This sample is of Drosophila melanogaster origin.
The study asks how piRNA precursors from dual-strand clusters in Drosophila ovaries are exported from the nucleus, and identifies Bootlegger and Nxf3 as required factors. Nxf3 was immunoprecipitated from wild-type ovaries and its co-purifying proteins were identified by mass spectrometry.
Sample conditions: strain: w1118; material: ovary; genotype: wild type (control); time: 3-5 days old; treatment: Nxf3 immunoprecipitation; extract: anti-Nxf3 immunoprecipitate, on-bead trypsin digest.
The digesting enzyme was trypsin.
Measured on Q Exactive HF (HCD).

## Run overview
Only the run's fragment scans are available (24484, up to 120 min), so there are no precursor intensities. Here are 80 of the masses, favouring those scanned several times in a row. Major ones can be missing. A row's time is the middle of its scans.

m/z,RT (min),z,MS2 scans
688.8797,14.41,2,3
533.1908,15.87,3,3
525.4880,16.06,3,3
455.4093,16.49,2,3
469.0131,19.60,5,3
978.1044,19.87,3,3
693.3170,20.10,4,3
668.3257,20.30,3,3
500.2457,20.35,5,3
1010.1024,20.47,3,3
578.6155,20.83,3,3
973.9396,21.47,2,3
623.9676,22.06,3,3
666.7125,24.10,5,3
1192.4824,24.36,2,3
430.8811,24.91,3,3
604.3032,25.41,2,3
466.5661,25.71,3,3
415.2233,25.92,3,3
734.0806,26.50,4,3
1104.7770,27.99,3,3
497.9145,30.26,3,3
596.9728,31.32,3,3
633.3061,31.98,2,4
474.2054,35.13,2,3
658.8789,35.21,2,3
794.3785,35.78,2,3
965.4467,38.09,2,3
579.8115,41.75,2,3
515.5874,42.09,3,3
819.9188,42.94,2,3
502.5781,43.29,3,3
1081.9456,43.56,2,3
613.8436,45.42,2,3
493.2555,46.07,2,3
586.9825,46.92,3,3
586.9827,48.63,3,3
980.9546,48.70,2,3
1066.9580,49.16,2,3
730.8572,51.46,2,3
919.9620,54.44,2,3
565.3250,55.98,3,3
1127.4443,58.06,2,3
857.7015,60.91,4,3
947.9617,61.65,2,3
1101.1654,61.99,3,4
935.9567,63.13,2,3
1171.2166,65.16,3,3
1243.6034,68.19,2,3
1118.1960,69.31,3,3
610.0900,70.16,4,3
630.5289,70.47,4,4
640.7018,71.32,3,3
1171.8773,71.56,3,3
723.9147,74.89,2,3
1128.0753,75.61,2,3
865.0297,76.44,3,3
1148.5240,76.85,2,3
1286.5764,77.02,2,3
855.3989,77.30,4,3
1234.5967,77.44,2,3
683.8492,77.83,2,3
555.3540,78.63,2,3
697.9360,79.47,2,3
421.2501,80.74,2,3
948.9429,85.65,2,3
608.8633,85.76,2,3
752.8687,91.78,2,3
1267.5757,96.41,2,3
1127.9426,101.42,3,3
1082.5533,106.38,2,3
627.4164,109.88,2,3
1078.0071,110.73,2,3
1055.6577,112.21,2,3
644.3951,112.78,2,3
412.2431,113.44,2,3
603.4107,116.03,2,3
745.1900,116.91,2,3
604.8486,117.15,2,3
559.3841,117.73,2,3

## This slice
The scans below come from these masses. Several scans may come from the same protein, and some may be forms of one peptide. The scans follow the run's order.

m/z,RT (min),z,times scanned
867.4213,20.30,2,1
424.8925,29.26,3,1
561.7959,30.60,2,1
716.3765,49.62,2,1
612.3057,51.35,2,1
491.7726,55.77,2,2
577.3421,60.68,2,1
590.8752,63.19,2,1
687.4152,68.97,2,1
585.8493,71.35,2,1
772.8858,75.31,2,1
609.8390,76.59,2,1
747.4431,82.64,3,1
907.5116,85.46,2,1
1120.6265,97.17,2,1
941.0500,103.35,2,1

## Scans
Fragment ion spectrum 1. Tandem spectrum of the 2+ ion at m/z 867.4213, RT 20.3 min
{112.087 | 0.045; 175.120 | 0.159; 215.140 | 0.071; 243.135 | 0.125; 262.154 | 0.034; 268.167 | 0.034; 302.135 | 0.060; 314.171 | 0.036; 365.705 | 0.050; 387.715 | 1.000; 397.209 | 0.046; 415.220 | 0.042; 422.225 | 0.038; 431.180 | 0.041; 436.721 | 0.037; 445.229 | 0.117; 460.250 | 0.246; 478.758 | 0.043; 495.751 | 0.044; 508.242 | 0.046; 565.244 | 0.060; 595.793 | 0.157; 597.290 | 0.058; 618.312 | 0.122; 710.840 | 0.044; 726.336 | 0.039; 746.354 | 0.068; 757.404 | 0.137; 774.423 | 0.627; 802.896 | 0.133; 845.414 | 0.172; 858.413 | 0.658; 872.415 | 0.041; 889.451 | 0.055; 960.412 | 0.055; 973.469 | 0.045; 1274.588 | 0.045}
Interpreted peaks:
175.120 y1
262.154 y2
460.250 y4
774.423 y7
889.451 y8
445.229 y8²⁺
495.751 y9²⁺
595.793 y11²⁺
710.840 y13²⁺
746.354 y14²⁺
802.896 y15²⁺
243.135 b2
314.171 b3
415.220 b4
960.412 b9
1274.588 b12
757.404 y7-NH3
872.415 y8-NH3
436.721 y8-NH3²⁺
973.469 y9-NH3
397.209 b4-H2O
597.290 b6-H2O
726.336 b7-H2O
215.140 a2
858.413 parent-H2O²⁺
302.135 int. ATE
431.180 int. TEAE
112.087 imm R-NH3
Shortlist: {"ELATEAETN[+0.9840]GTRPTSR": "high, 99%"}
Protein: Uncharacterized protein CG4951 (CG4951, A1A708)

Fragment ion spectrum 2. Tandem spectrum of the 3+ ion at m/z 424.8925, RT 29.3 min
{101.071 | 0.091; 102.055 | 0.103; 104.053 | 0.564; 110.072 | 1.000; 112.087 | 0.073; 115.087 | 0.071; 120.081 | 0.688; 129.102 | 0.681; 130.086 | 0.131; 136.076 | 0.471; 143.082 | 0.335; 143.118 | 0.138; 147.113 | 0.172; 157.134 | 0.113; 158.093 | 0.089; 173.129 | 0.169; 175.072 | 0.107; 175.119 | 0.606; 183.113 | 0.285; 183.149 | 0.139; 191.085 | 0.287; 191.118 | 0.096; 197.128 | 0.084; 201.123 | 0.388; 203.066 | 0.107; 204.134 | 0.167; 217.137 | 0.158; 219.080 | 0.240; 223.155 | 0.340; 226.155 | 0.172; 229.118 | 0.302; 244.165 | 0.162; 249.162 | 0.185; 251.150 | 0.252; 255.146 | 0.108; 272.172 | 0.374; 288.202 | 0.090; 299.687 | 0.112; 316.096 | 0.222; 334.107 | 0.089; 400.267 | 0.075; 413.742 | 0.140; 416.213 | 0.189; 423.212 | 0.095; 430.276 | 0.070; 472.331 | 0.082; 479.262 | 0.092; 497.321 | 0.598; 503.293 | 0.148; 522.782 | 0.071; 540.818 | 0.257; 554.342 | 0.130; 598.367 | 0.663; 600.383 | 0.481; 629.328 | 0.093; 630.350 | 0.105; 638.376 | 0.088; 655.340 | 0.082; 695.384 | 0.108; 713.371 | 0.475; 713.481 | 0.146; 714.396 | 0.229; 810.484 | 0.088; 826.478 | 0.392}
Interpreted peaks:
175.119 y1
272.172 y2
400.267 y3
497.321 y4
249.162 y4²⁺
598.367 y5
299.687 y5²⁺
826.478 y7
413.742 y7²⁺
479.262 y8²⁺
522.782 y9²⁺
229.118 b2
158.093 y1-NH3
255.146 y2-NH3
695.384 y6-H2O
201.123 a2
316.096 int. DSM-H2O
334.107 int. DSM
104.053 imm M
112.087 imm R-NH3
Shortlist: {"LDSMLDTPKPR": "high, 99%"}
Protein: Uncharacterized protein CG4951 (CG4951, A1A708)

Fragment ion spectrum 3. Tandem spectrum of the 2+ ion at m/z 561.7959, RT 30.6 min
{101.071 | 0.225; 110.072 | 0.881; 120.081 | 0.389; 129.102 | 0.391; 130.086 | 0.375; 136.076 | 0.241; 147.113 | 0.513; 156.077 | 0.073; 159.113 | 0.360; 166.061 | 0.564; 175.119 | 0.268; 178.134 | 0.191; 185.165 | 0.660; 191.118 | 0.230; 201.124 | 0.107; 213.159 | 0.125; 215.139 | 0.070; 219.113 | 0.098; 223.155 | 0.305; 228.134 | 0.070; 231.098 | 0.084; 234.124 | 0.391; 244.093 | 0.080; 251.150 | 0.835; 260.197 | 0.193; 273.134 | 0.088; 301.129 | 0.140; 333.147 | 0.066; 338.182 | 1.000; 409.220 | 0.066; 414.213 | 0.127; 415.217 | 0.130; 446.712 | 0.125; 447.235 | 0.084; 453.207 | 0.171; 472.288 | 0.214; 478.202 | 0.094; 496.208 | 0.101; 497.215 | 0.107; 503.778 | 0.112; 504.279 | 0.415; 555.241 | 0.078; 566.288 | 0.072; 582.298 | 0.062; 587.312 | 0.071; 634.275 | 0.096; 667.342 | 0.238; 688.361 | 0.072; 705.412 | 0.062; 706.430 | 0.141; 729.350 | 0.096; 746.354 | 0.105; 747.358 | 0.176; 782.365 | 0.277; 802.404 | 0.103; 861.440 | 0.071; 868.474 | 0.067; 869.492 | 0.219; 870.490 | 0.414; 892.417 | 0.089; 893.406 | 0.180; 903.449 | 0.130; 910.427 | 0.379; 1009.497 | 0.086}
Interpreted peaks:
175.119 y1
338.182 y2
453.207 y3
566.288 y4
667.342 y5
782.365 y6
910.427 y7
1009.497 y8
213.159 b2
892.417 y7-H2O
893.406 y7-NH3
446.712 y7-H2O²⁺
185.165 a2
101.071 imm Q
136.076 imm Y
Shortlist: {"IVQDTIDYR": "high, 99%"}
Protein: Probable cytochrome P450 6a19 (Cyp6a19, P82711)

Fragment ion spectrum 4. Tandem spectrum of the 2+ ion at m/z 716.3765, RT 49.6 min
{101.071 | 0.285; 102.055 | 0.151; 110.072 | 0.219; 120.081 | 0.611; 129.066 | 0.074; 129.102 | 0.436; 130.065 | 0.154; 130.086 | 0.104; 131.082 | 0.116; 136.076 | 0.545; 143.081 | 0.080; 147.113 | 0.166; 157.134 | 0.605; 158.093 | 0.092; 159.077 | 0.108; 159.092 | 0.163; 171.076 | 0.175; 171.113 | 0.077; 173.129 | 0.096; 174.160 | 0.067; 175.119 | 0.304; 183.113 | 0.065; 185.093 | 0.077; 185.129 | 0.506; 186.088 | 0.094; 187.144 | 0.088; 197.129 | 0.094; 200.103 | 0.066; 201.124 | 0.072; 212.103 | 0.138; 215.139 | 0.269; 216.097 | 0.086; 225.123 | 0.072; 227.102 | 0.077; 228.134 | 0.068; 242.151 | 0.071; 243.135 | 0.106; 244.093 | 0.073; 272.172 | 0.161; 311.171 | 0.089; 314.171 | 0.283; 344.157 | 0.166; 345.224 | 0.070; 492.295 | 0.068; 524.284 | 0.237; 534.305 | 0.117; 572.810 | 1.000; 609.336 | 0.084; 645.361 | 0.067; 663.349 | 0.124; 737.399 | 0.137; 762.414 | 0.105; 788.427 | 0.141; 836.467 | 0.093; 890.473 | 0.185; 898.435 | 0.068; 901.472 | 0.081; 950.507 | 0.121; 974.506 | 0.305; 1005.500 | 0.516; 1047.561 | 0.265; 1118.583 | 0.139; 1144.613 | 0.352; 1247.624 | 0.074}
Interpreted peaks:
175.119 y1
272.172 y2
534.305 y4
663.349 y5
762.414 y6
890.473 y8
1005.500 y9
1118.583 y10
1247.624 y11
185.129 b2
314.171 b3
158.093 y1-NH3
157.134 a2
228.134 int. GAV
244.093 int. N[+0.9840]GA
102.055 imm E
136.076 imm Y
Shortlist: {"AIEIN[+0.9840]GAVEYVPR": "high, 99%"}
Protein: Small ribosomal subunit protein mS39 (Ptcd3, A1Z9A8)

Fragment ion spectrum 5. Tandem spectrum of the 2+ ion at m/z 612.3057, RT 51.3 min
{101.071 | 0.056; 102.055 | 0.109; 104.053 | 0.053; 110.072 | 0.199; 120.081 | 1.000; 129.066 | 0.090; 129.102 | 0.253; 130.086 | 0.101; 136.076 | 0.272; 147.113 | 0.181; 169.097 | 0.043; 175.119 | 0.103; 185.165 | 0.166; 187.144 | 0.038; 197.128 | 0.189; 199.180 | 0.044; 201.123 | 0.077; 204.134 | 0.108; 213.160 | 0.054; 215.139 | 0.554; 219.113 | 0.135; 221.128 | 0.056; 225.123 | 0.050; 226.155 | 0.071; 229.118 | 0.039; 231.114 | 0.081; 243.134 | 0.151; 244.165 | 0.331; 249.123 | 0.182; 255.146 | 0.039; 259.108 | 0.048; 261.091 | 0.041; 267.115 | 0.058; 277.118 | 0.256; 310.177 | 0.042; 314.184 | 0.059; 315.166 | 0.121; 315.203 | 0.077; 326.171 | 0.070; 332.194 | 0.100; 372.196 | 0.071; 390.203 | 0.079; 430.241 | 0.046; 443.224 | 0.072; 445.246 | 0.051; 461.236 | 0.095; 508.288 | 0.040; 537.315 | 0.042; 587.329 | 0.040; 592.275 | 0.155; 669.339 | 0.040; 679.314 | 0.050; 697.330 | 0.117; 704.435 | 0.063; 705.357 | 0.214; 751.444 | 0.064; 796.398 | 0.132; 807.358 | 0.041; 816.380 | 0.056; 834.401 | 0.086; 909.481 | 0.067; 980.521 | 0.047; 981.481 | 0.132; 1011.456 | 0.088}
Interpreted peaks:
147.113 y1
204.134 y2
332.194 y3
461.236 y4
592.275 y5
705.357 y6
834.401 y7
981.481 y8
243.134 b2
390.203 b3
129.102 y1-H2O
130.086 y1-NH3
314.184 y3-H2O
315.166 y3-NH3
443.224 y4-H2O
225.123 b2-H2O
372.196 b3-H2O
102.055 a1
215.139 a2
249.123 int. FE-CO
259.108 int. FE-H2O
261.091 int. ME
277.118 int. FE
101.071 imm Q
104.053 imm M
120.081 imm F
Shortlist: {"EIFELMEQGK": "high, 99%"}
Protein: Enoyl-[acyl-carrier-protein] reductase, mitochondrial (Mecr, Q9V6U9)

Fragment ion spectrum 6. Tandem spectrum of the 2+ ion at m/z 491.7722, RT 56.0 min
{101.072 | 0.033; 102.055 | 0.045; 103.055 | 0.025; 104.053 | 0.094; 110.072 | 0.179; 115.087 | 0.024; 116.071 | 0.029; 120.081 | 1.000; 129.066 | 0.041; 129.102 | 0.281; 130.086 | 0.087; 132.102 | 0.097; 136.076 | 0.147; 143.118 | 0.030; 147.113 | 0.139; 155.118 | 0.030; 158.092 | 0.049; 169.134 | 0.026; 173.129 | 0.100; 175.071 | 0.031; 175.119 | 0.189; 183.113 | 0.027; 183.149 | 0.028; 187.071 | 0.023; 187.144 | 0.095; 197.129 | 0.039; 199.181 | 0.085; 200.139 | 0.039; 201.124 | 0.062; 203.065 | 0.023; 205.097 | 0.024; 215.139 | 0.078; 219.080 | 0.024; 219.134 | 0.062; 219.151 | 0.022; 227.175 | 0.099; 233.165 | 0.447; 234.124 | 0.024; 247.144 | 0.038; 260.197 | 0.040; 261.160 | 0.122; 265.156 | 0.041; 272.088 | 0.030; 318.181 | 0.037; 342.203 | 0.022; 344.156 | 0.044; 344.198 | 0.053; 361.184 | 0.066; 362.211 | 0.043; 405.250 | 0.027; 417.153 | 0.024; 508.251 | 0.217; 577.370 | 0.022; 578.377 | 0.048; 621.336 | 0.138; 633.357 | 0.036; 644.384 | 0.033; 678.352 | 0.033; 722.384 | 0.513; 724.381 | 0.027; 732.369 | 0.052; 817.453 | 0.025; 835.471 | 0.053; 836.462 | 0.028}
Interpreted peaks:
132.102 y1
219.134 y2
405.250 b3
633.357 b5
201.124 y2-H2O
104.053 imm M
136.076 imm Y
Shortlist: {"KYILDMSI": "medium, 75%"}
Protein: Enoyl-[acyl-carrier-protein] reductase, mitochondrial (Mecr, Q9V6U9), if the peptide is right

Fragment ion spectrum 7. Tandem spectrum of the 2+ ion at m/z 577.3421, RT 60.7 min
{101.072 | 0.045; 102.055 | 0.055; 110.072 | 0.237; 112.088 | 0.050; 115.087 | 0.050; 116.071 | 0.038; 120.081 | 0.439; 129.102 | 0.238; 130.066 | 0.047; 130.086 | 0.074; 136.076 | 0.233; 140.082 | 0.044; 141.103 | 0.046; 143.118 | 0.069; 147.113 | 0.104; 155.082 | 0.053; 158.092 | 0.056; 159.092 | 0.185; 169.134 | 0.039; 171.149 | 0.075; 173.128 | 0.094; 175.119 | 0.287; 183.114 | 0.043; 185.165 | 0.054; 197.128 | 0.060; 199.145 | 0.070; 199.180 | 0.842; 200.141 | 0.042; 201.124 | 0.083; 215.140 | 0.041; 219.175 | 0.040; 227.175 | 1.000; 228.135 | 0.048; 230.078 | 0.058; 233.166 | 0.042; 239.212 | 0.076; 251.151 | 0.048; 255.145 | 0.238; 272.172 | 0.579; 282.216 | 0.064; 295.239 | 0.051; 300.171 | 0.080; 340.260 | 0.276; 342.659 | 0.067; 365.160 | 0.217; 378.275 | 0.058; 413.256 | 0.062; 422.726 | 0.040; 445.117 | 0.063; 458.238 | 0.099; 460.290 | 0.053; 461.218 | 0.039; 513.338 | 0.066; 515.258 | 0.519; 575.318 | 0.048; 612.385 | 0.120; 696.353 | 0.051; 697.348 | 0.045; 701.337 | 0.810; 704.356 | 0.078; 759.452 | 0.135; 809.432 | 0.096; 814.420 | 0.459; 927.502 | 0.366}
Interpreted peaks:
175.119 y1
272.172 y2
458.238 y4
515.258 y5
701.337 y6
814.420 y7
927.502 y8
227.175 b2
340.260 b3
158.092 y1-NH3
255.145 y2-NH3
342.659 y6-NH3²⁺
199.180 a2
300.171 int. LW
413.256 int. LLW
102.055 imm E
112.088 imm R-NH3
159.092 imm W
Shortlist: {"LLLLWGGEPR": "high, 99%"}
Protein: Uncharacterized protein (Dmel\CG4554, Q9W246)

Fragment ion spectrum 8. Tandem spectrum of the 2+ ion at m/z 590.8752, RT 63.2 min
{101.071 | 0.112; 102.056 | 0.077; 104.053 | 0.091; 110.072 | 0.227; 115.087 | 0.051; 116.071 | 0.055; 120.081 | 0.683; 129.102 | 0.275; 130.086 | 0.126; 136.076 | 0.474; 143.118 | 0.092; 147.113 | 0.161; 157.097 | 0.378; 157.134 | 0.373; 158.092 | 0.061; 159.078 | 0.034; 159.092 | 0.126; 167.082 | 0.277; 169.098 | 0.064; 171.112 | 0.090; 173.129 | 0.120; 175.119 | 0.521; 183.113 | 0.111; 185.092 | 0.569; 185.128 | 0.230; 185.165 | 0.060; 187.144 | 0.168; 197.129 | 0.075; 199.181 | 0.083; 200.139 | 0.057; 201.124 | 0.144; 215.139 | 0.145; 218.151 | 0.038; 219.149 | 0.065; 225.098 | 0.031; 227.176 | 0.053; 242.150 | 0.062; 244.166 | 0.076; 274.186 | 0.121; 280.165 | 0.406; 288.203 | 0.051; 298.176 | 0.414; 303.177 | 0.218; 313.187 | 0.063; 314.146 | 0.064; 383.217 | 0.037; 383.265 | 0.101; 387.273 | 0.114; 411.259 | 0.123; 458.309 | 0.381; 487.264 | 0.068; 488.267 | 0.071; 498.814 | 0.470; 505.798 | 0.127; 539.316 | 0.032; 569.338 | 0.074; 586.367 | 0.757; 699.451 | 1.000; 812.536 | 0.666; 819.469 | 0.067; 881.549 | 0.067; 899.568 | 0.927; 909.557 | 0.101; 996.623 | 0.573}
Interpreted peaks:
175.119 y1
274.186 y2
387.273 y3
458.309 y4
586.367 y5
699.451 y6
812.536 y7
899.568 y8
996.623 y9
498.814 y9²⁺
185.128 b2
158.092 y1-NH3
569.338 y5-NH3
881.549 y8-H2O
157.134 a2
157.097 int. PS-CO
167.082 int. PS-H2O
169.098 int. AP
173.129 int. SL-CO
183.113 int. SL-H2O
185.092 int. PS
199.181 int. LL-CO
201.124 int. SL
227.176 int. LL
242.150 int. LQ
280.165 int. PSL-H2O
298.176 int. PSL
313.187 int. LQA
411.259 int. PSLL
539.316 int. PSLLQ
101.071 imm Q
Shortlist: {"LAPSLLQALVR": "high, 99%"}
Protein: Uncharacterized protein (Dmel\CG4554, Q9W246)

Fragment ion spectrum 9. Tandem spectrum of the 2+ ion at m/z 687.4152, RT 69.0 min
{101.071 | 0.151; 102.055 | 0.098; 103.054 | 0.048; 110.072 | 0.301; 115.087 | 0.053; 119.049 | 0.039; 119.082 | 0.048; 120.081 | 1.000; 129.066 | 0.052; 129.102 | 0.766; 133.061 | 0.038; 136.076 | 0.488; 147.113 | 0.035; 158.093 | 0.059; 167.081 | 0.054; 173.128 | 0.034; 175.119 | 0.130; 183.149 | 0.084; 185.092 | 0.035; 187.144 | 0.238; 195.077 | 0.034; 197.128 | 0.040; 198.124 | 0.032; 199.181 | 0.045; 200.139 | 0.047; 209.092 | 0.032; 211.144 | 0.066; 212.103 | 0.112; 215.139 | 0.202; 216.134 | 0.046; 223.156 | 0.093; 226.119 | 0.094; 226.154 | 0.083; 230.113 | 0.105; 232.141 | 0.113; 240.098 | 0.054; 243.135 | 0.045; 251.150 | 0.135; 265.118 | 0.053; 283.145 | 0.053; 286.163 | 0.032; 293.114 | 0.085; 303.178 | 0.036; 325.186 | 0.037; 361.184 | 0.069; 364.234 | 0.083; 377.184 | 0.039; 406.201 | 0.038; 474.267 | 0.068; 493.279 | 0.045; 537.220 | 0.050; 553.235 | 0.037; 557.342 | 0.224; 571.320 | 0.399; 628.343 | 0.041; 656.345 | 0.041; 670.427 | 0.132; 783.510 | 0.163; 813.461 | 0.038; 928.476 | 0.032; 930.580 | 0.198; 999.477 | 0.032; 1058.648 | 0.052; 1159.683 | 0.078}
Interpreted peaks:
175.119 y1
557.342 y5
670.427 y6
783.510 y7
930.580 y8
1058.648 y9
1159.683 y10
215.139 b2
158.093 y1-NH3
197.128 b2-H2O
187.144 a2
377.184 int. TQF
101.071 imm Q
120.081 imm F
Shortlist: {"TLTQFLLPLATR": "high, 99%"}
Protein: Uncharacterized protein (Dmel\CG4554, Q9W246)

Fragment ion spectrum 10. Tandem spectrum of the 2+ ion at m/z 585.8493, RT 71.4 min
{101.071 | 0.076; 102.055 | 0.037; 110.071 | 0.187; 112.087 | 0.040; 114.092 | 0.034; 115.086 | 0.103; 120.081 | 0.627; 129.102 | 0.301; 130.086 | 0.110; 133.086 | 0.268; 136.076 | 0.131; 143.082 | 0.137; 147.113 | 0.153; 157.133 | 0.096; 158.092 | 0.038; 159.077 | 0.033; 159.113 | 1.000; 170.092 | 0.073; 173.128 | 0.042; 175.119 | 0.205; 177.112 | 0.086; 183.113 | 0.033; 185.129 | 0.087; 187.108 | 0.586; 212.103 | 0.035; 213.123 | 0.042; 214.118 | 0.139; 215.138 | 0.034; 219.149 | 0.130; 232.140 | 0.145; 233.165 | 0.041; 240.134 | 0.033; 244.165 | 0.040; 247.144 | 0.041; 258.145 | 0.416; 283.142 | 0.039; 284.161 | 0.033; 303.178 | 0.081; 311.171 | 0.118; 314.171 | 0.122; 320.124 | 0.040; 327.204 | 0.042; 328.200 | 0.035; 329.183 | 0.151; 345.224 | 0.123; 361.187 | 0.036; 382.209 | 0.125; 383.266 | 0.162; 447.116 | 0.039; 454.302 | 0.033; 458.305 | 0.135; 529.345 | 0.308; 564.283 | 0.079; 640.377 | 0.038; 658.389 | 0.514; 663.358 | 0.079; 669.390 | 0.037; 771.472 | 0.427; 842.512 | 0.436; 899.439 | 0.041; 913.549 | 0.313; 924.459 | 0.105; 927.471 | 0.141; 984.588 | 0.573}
Interpreted peaks:
175.119 y1
232.140 y2
345.224 y3
458.305 y4
529.345 y5
658.389 y6
771.472 y7
842.512 y8
913.549 y9
984.588 y10
187.108 b2
258.145 b3
329.183 b4
158.092 y1-NH3
328.200 y3-NH3
640.377 y6-H2O
240.134 b3-H2O
311.171 b4-H2O
382.209 b5-H2O
159.113 a2
115.086 int. AA-CO
143.082 int. AA
157.133 int. AL-CO
185.129 int. AL
214.118 int. AAA
314.171 int. ALE
327.204 int. AAAL
102.055 imm E
112.087 imm R-NH3
Shortlist: {"SVAAALEALIGR": "high, 99%"}
Protein: Uncharacterized protein (Dmel\CG4554, Q9W246)

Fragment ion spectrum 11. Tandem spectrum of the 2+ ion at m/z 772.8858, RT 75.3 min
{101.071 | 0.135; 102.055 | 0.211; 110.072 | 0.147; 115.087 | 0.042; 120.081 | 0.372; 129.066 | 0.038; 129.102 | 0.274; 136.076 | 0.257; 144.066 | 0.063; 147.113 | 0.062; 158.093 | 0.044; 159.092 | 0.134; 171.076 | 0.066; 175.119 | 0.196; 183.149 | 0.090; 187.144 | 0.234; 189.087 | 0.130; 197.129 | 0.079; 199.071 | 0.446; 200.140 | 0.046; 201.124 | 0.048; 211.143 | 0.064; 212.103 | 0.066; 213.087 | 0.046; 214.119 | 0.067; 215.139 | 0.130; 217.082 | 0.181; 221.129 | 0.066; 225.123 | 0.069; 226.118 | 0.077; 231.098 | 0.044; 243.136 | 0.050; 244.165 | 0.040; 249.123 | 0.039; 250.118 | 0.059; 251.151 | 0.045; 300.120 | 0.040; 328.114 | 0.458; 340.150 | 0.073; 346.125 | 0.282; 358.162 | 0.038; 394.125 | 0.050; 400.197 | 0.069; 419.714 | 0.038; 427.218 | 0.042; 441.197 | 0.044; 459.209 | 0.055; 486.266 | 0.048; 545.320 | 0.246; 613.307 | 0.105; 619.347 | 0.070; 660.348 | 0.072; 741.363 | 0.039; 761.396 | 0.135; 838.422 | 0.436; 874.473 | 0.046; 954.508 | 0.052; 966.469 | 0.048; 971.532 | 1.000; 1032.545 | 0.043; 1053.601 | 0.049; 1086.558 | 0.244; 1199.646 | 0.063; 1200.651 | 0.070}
Interpreted peaks:
175.119 y1
545.320 y4
660.348 y5
761.396 y6
874.473 y7
971.532 y8
486.266 y8²⁺
1086.558 y9
1199.646 y10
217.082 b2
346.125 b3
459.209 b4
158.093 y1-NH3
954.508 y8-NH3
199.071 b2-H2O
328.114 b3-H2O
441.197 b4-H2O
189.087 a2
183.149 int. PL-CO
187.144 int. LT-CO
197.129 int. LT-H2O
211.143 int. PL
213.087 int. DP
215.139 int. LT
225.123 int. EL-H2O
231.098 int. TE
243.136 int. EL
340.150 int. ELD-H2O
358.162 int. ELD
427.218 int. DPLT
102.055 imm E
159.092 imm W
1200.651 y10 isotope
Shortlist: {"DTELDPLTDWLAR": "high, 99%"}
Protein: Signal recognition particle receptor subunit beta (Q6IDG2)

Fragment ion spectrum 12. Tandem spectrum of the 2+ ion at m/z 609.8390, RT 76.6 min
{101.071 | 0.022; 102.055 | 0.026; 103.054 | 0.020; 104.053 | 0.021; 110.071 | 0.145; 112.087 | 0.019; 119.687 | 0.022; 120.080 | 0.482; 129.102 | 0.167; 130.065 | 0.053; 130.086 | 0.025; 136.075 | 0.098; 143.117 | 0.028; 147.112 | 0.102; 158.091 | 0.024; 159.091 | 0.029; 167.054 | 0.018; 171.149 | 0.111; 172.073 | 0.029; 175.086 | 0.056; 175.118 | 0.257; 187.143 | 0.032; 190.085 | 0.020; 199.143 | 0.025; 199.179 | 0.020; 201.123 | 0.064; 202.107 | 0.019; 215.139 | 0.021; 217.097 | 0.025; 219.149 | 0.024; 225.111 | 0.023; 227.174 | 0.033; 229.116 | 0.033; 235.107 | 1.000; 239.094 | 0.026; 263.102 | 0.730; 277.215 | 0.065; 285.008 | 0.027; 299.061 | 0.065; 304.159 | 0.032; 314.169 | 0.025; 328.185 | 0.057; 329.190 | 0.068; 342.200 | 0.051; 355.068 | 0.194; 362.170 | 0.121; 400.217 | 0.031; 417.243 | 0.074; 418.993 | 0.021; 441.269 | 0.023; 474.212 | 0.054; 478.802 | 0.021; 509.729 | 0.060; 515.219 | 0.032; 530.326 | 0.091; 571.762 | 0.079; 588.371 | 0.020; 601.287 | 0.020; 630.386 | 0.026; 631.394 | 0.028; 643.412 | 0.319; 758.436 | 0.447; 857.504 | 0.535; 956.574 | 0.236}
Interpreted peaks:
175.118 y1
304.159 y2
417.243 y3
530.326 y4
643.412 y5
758.436 y6
857.504 y7
956.574 y8
263.102 b2
362.170 b3
158.091 y1-NH3
400.217 y3-NH3
235.107 a2
171.149 int. VV-CO
199.143 int. VV
199.179 int. LL-CO
201.123 int. DL-CO
227.174 int. LL
229.116 int. DL
314.169 int. VVD
328.185 int. VDL
342.200 int. DLL
441.269 int. VDLL
102.055 imm E
112.087 imm R-NH3
120.080 imm F
Shortlist: {"DFVVDLLLER": "high, 99%"}
Protein: Uncharacterized protein (Dmel\CG4554, Q9W246)

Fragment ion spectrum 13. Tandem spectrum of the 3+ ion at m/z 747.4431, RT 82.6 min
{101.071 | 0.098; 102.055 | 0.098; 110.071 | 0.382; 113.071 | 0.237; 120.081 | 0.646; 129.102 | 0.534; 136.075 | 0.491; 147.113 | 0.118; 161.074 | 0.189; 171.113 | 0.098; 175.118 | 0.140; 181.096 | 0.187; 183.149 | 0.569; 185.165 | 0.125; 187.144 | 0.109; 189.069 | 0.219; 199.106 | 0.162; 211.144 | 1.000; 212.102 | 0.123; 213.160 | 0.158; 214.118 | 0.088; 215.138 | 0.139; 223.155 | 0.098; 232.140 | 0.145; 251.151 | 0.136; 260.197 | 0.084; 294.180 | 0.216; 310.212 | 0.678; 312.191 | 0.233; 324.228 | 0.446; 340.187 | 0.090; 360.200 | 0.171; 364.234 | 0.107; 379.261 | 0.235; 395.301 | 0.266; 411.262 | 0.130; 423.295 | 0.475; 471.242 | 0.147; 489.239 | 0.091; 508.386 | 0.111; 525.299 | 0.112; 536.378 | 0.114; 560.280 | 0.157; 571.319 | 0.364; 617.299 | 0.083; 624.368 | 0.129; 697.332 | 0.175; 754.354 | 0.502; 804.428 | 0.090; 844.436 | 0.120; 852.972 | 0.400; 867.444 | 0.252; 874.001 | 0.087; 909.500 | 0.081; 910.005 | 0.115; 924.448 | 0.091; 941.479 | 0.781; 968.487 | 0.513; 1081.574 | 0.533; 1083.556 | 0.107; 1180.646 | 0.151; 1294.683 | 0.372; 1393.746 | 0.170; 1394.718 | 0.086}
Interpreted peaks:
175.118 y1
232.140 y2
360.200 y4
489.239 y5
560.280 y6
697.332 y7
754.354 y8
867.444 y9
968.487 y10
1081.574 y11
1180.646 y12
1294.683 y13
1393.746 y14
852.972 y17²⁺
909.500 y18²⁺
211.144 b2
324.228 b3
423.295 b4
536.378 b5
183.149 a2
395.301 a4
508.386 a5
171.113 int. LG
181.096 int. PT-H2O
185.165 int. LV-CO
187.144 int. TL-CO
199.106 int. PT
213.160 int. LV
214.118 int. VN
215.138 int. TL
294.180 int. LPT-H2O
310.212 int. PLV
312.191 int. LPT
411.262 int. VLPT
525.299 int. PTLVN
624.368 int. PTLVNV
102.055 imm E
110.071 imm H
910.005 y18²⁺ isotope
Shortlist: {"LPLVLPTLVNVLTLGHAEAGGR": "high, 99%"}
Protein: Uncharacterized protein (Dmel\CG4554, Q9W246)

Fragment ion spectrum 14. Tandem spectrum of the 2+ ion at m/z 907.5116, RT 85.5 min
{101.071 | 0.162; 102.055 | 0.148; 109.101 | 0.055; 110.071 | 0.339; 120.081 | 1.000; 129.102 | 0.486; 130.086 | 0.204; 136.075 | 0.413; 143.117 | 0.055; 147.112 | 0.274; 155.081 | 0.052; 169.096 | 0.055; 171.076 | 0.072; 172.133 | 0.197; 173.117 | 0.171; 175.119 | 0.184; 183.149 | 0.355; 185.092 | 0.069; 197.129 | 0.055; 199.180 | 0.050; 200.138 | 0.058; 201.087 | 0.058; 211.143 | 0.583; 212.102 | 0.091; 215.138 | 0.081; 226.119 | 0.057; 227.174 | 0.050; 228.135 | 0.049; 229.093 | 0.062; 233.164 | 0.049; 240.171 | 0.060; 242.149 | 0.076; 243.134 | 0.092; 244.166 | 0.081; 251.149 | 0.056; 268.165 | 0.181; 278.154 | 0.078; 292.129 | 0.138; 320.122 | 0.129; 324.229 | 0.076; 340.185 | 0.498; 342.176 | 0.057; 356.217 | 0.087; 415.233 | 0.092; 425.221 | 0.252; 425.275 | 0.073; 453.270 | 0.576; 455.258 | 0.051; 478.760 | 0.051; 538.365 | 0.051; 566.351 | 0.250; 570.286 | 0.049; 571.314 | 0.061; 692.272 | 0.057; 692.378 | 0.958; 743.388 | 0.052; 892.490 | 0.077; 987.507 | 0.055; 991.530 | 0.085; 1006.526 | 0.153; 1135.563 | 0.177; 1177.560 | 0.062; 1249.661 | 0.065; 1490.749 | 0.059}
Interpreted peaks:
147.112 y1
278.154 y2
425.221 y3
692.378 y6
892.490 y8
1006.526 y9
1135.563 y10
211.143 b2
324.229 b3
453.270 b4
566.351 b5
129.102 y1-H2O
130.086 y1-NH3
991.530 b9-H2O
183.149 a2
425.275 a4
155.081 int. PG
199.180 int. LL-CO
215.138 int. LE-CO
227.174 int. LL
243.134 int. LE
268.165 int. LPG
340.185 int. PLE
356.217 int. LEL
415.233 int. PGIF
102.055 imm E
120.081 imm F
Shortlist: {"LPLELLENSLPGIFMK": "high, 99%"}
Protein: Uncharacterized protein (Dmel\CG4554, Q9W246)

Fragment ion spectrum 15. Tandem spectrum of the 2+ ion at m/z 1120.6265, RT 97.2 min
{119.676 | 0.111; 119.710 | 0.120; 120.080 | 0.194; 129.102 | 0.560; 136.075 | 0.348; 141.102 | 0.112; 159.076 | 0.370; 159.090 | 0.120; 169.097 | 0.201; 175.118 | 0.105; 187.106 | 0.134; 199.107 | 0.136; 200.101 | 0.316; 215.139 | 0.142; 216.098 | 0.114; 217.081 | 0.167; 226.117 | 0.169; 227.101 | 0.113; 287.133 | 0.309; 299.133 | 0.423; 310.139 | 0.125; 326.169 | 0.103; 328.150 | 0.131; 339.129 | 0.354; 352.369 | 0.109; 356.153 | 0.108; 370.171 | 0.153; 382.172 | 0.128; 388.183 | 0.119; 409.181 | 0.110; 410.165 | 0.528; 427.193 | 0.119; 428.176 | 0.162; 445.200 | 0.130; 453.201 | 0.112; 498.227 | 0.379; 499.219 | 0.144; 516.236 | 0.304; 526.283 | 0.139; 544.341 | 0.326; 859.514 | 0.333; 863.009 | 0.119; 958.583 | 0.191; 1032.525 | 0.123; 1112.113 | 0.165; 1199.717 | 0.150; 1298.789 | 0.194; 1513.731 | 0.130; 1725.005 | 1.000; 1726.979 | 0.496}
Interpreted peaks:
544.341 y5
859.514 y8
958.583 y9
1199.717 y11
1298.789 y12
1725.005 y16
863.009 y16²⁺
216.098 b2
287.133 b3
445.200 b5
516.236 b6
129.102 y1-H2O
356.153 b4-H2O
427.193 b5-H2O
428.176 b5-NH3
498.227 b6-H2O
1112.113 parent-NH3²⁺
310.139 int. PET-H2O
328.150 int. PET
526.283 int. PETVV
Shortlist: {"QSASAAPETVVQLVTTLGNLLK": "fairly high, 90%"}
Protein: Uncharacterized protein (Dmel\CG4554, Q9W246)

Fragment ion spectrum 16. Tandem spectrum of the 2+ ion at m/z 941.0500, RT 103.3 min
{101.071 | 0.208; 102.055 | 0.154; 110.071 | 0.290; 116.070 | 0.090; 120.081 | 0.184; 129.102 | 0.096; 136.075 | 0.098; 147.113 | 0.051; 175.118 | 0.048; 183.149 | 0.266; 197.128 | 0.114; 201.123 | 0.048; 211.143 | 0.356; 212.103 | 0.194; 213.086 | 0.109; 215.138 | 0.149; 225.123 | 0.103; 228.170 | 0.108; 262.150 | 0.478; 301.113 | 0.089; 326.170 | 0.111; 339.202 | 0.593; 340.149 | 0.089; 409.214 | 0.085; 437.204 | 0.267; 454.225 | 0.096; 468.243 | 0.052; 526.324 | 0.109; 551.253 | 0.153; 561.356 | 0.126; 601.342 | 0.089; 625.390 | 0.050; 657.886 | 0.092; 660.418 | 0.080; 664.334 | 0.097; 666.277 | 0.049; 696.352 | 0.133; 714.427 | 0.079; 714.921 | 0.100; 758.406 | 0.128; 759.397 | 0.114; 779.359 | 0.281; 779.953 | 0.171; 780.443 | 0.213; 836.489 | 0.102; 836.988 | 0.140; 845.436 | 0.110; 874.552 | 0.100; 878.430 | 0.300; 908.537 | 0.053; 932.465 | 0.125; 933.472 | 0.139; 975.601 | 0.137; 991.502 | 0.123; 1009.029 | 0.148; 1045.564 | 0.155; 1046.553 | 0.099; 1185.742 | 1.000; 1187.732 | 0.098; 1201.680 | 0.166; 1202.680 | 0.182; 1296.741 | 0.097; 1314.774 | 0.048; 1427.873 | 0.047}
Interpreted peaks:
147.113 y1
561.356 y5
660.418 y6
874.552 y8
975.601 y9
1185.742 y11
696.352 b6
129.102 y1-H2O
225.123 b2-H2O
340.149 b3-H2O
437.204 b4-H2O
102.055 a1
215.138 a2
326.170 int. LDP
339.202 int. PLQ
454.225 int. DPLQ
625.390 int. PLTTLV
101.071 imm Q
Shortlist: {"ELDPLQPLTTLVTSLLK": "fairly high, 90%"}
Protein: Uncharacterized protein (Dmel\CG4554, Q9W246)

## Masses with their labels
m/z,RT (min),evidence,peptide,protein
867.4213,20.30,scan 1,ELATEAETN[+0.9840]GTRPTSR,CG4951
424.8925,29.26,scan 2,LDSMLDTPKPR,CG4951
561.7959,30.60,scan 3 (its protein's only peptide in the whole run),IVQDTIDYR,Cyp6a19 (rests on one peptide)
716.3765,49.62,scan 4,AIEIN[+0.9840]GAVEYVPR,Ptcd3
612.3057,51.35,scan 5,EIFELMEQGK,Mecr
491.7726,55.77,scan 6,KYILDMSI (uncertain),"Mecr, if the peptide is right"
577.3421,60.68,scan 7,LLLLWGGEPR,Uncharacterized protein (Q9W246)
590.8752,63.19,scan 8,LAPSLLQALVR,Uncharacterized protein (Q9W246)
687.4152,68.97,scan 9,TLTQFLLPLATR,Uncharacterized protein (Q9W246)
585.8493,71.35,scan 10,SVAAALEALIGR,Uncharacterized protein (Q9W246)
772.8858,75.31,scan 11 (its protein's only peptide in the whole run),DTELDPLTDWLAR,Signal recognition particle receptor subunit beta (Q6IDG2) (rests on one peptide)
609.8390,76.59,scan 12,DFVVDLLLER,Uncharacterized protein (Q9W246)
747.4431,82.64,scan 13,LPLVLPTLVNVLTLGHAEAGGR,Uncharacterized protein (Q9W246)
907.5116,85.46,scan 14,LPLELLENSLPGIFMK,Uncharacterized protein (Q9W246)
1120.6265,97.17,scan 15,QSASAAPETVVQLVTTLGNLLK,Uncharacterized protein (Q9W246)
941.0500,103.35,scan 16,ELDPLQPLTTLVTSLLK,Uncharacterized protein (Q9W246)

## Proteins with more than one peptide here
- Scans 1 and 2: 2 peptides of Uncharacterized protein CG4951 (CG4951, A1A708). These scans cover residues 138-153 and 305-315 of its 446 residues.
- Scans 7, 8, 9, 10, 12, 13, 14, 15 and 16: 9 peptides of Uncharacterized protein (Dmel\CG4554, Q9W246). These scans cover residues 89-98, 349-365, 1127-1136, 1257-1278, 1525-1536, 1747-1762, 2271-2282, 2333-2354 and 2612-2622 of its 2733 residues.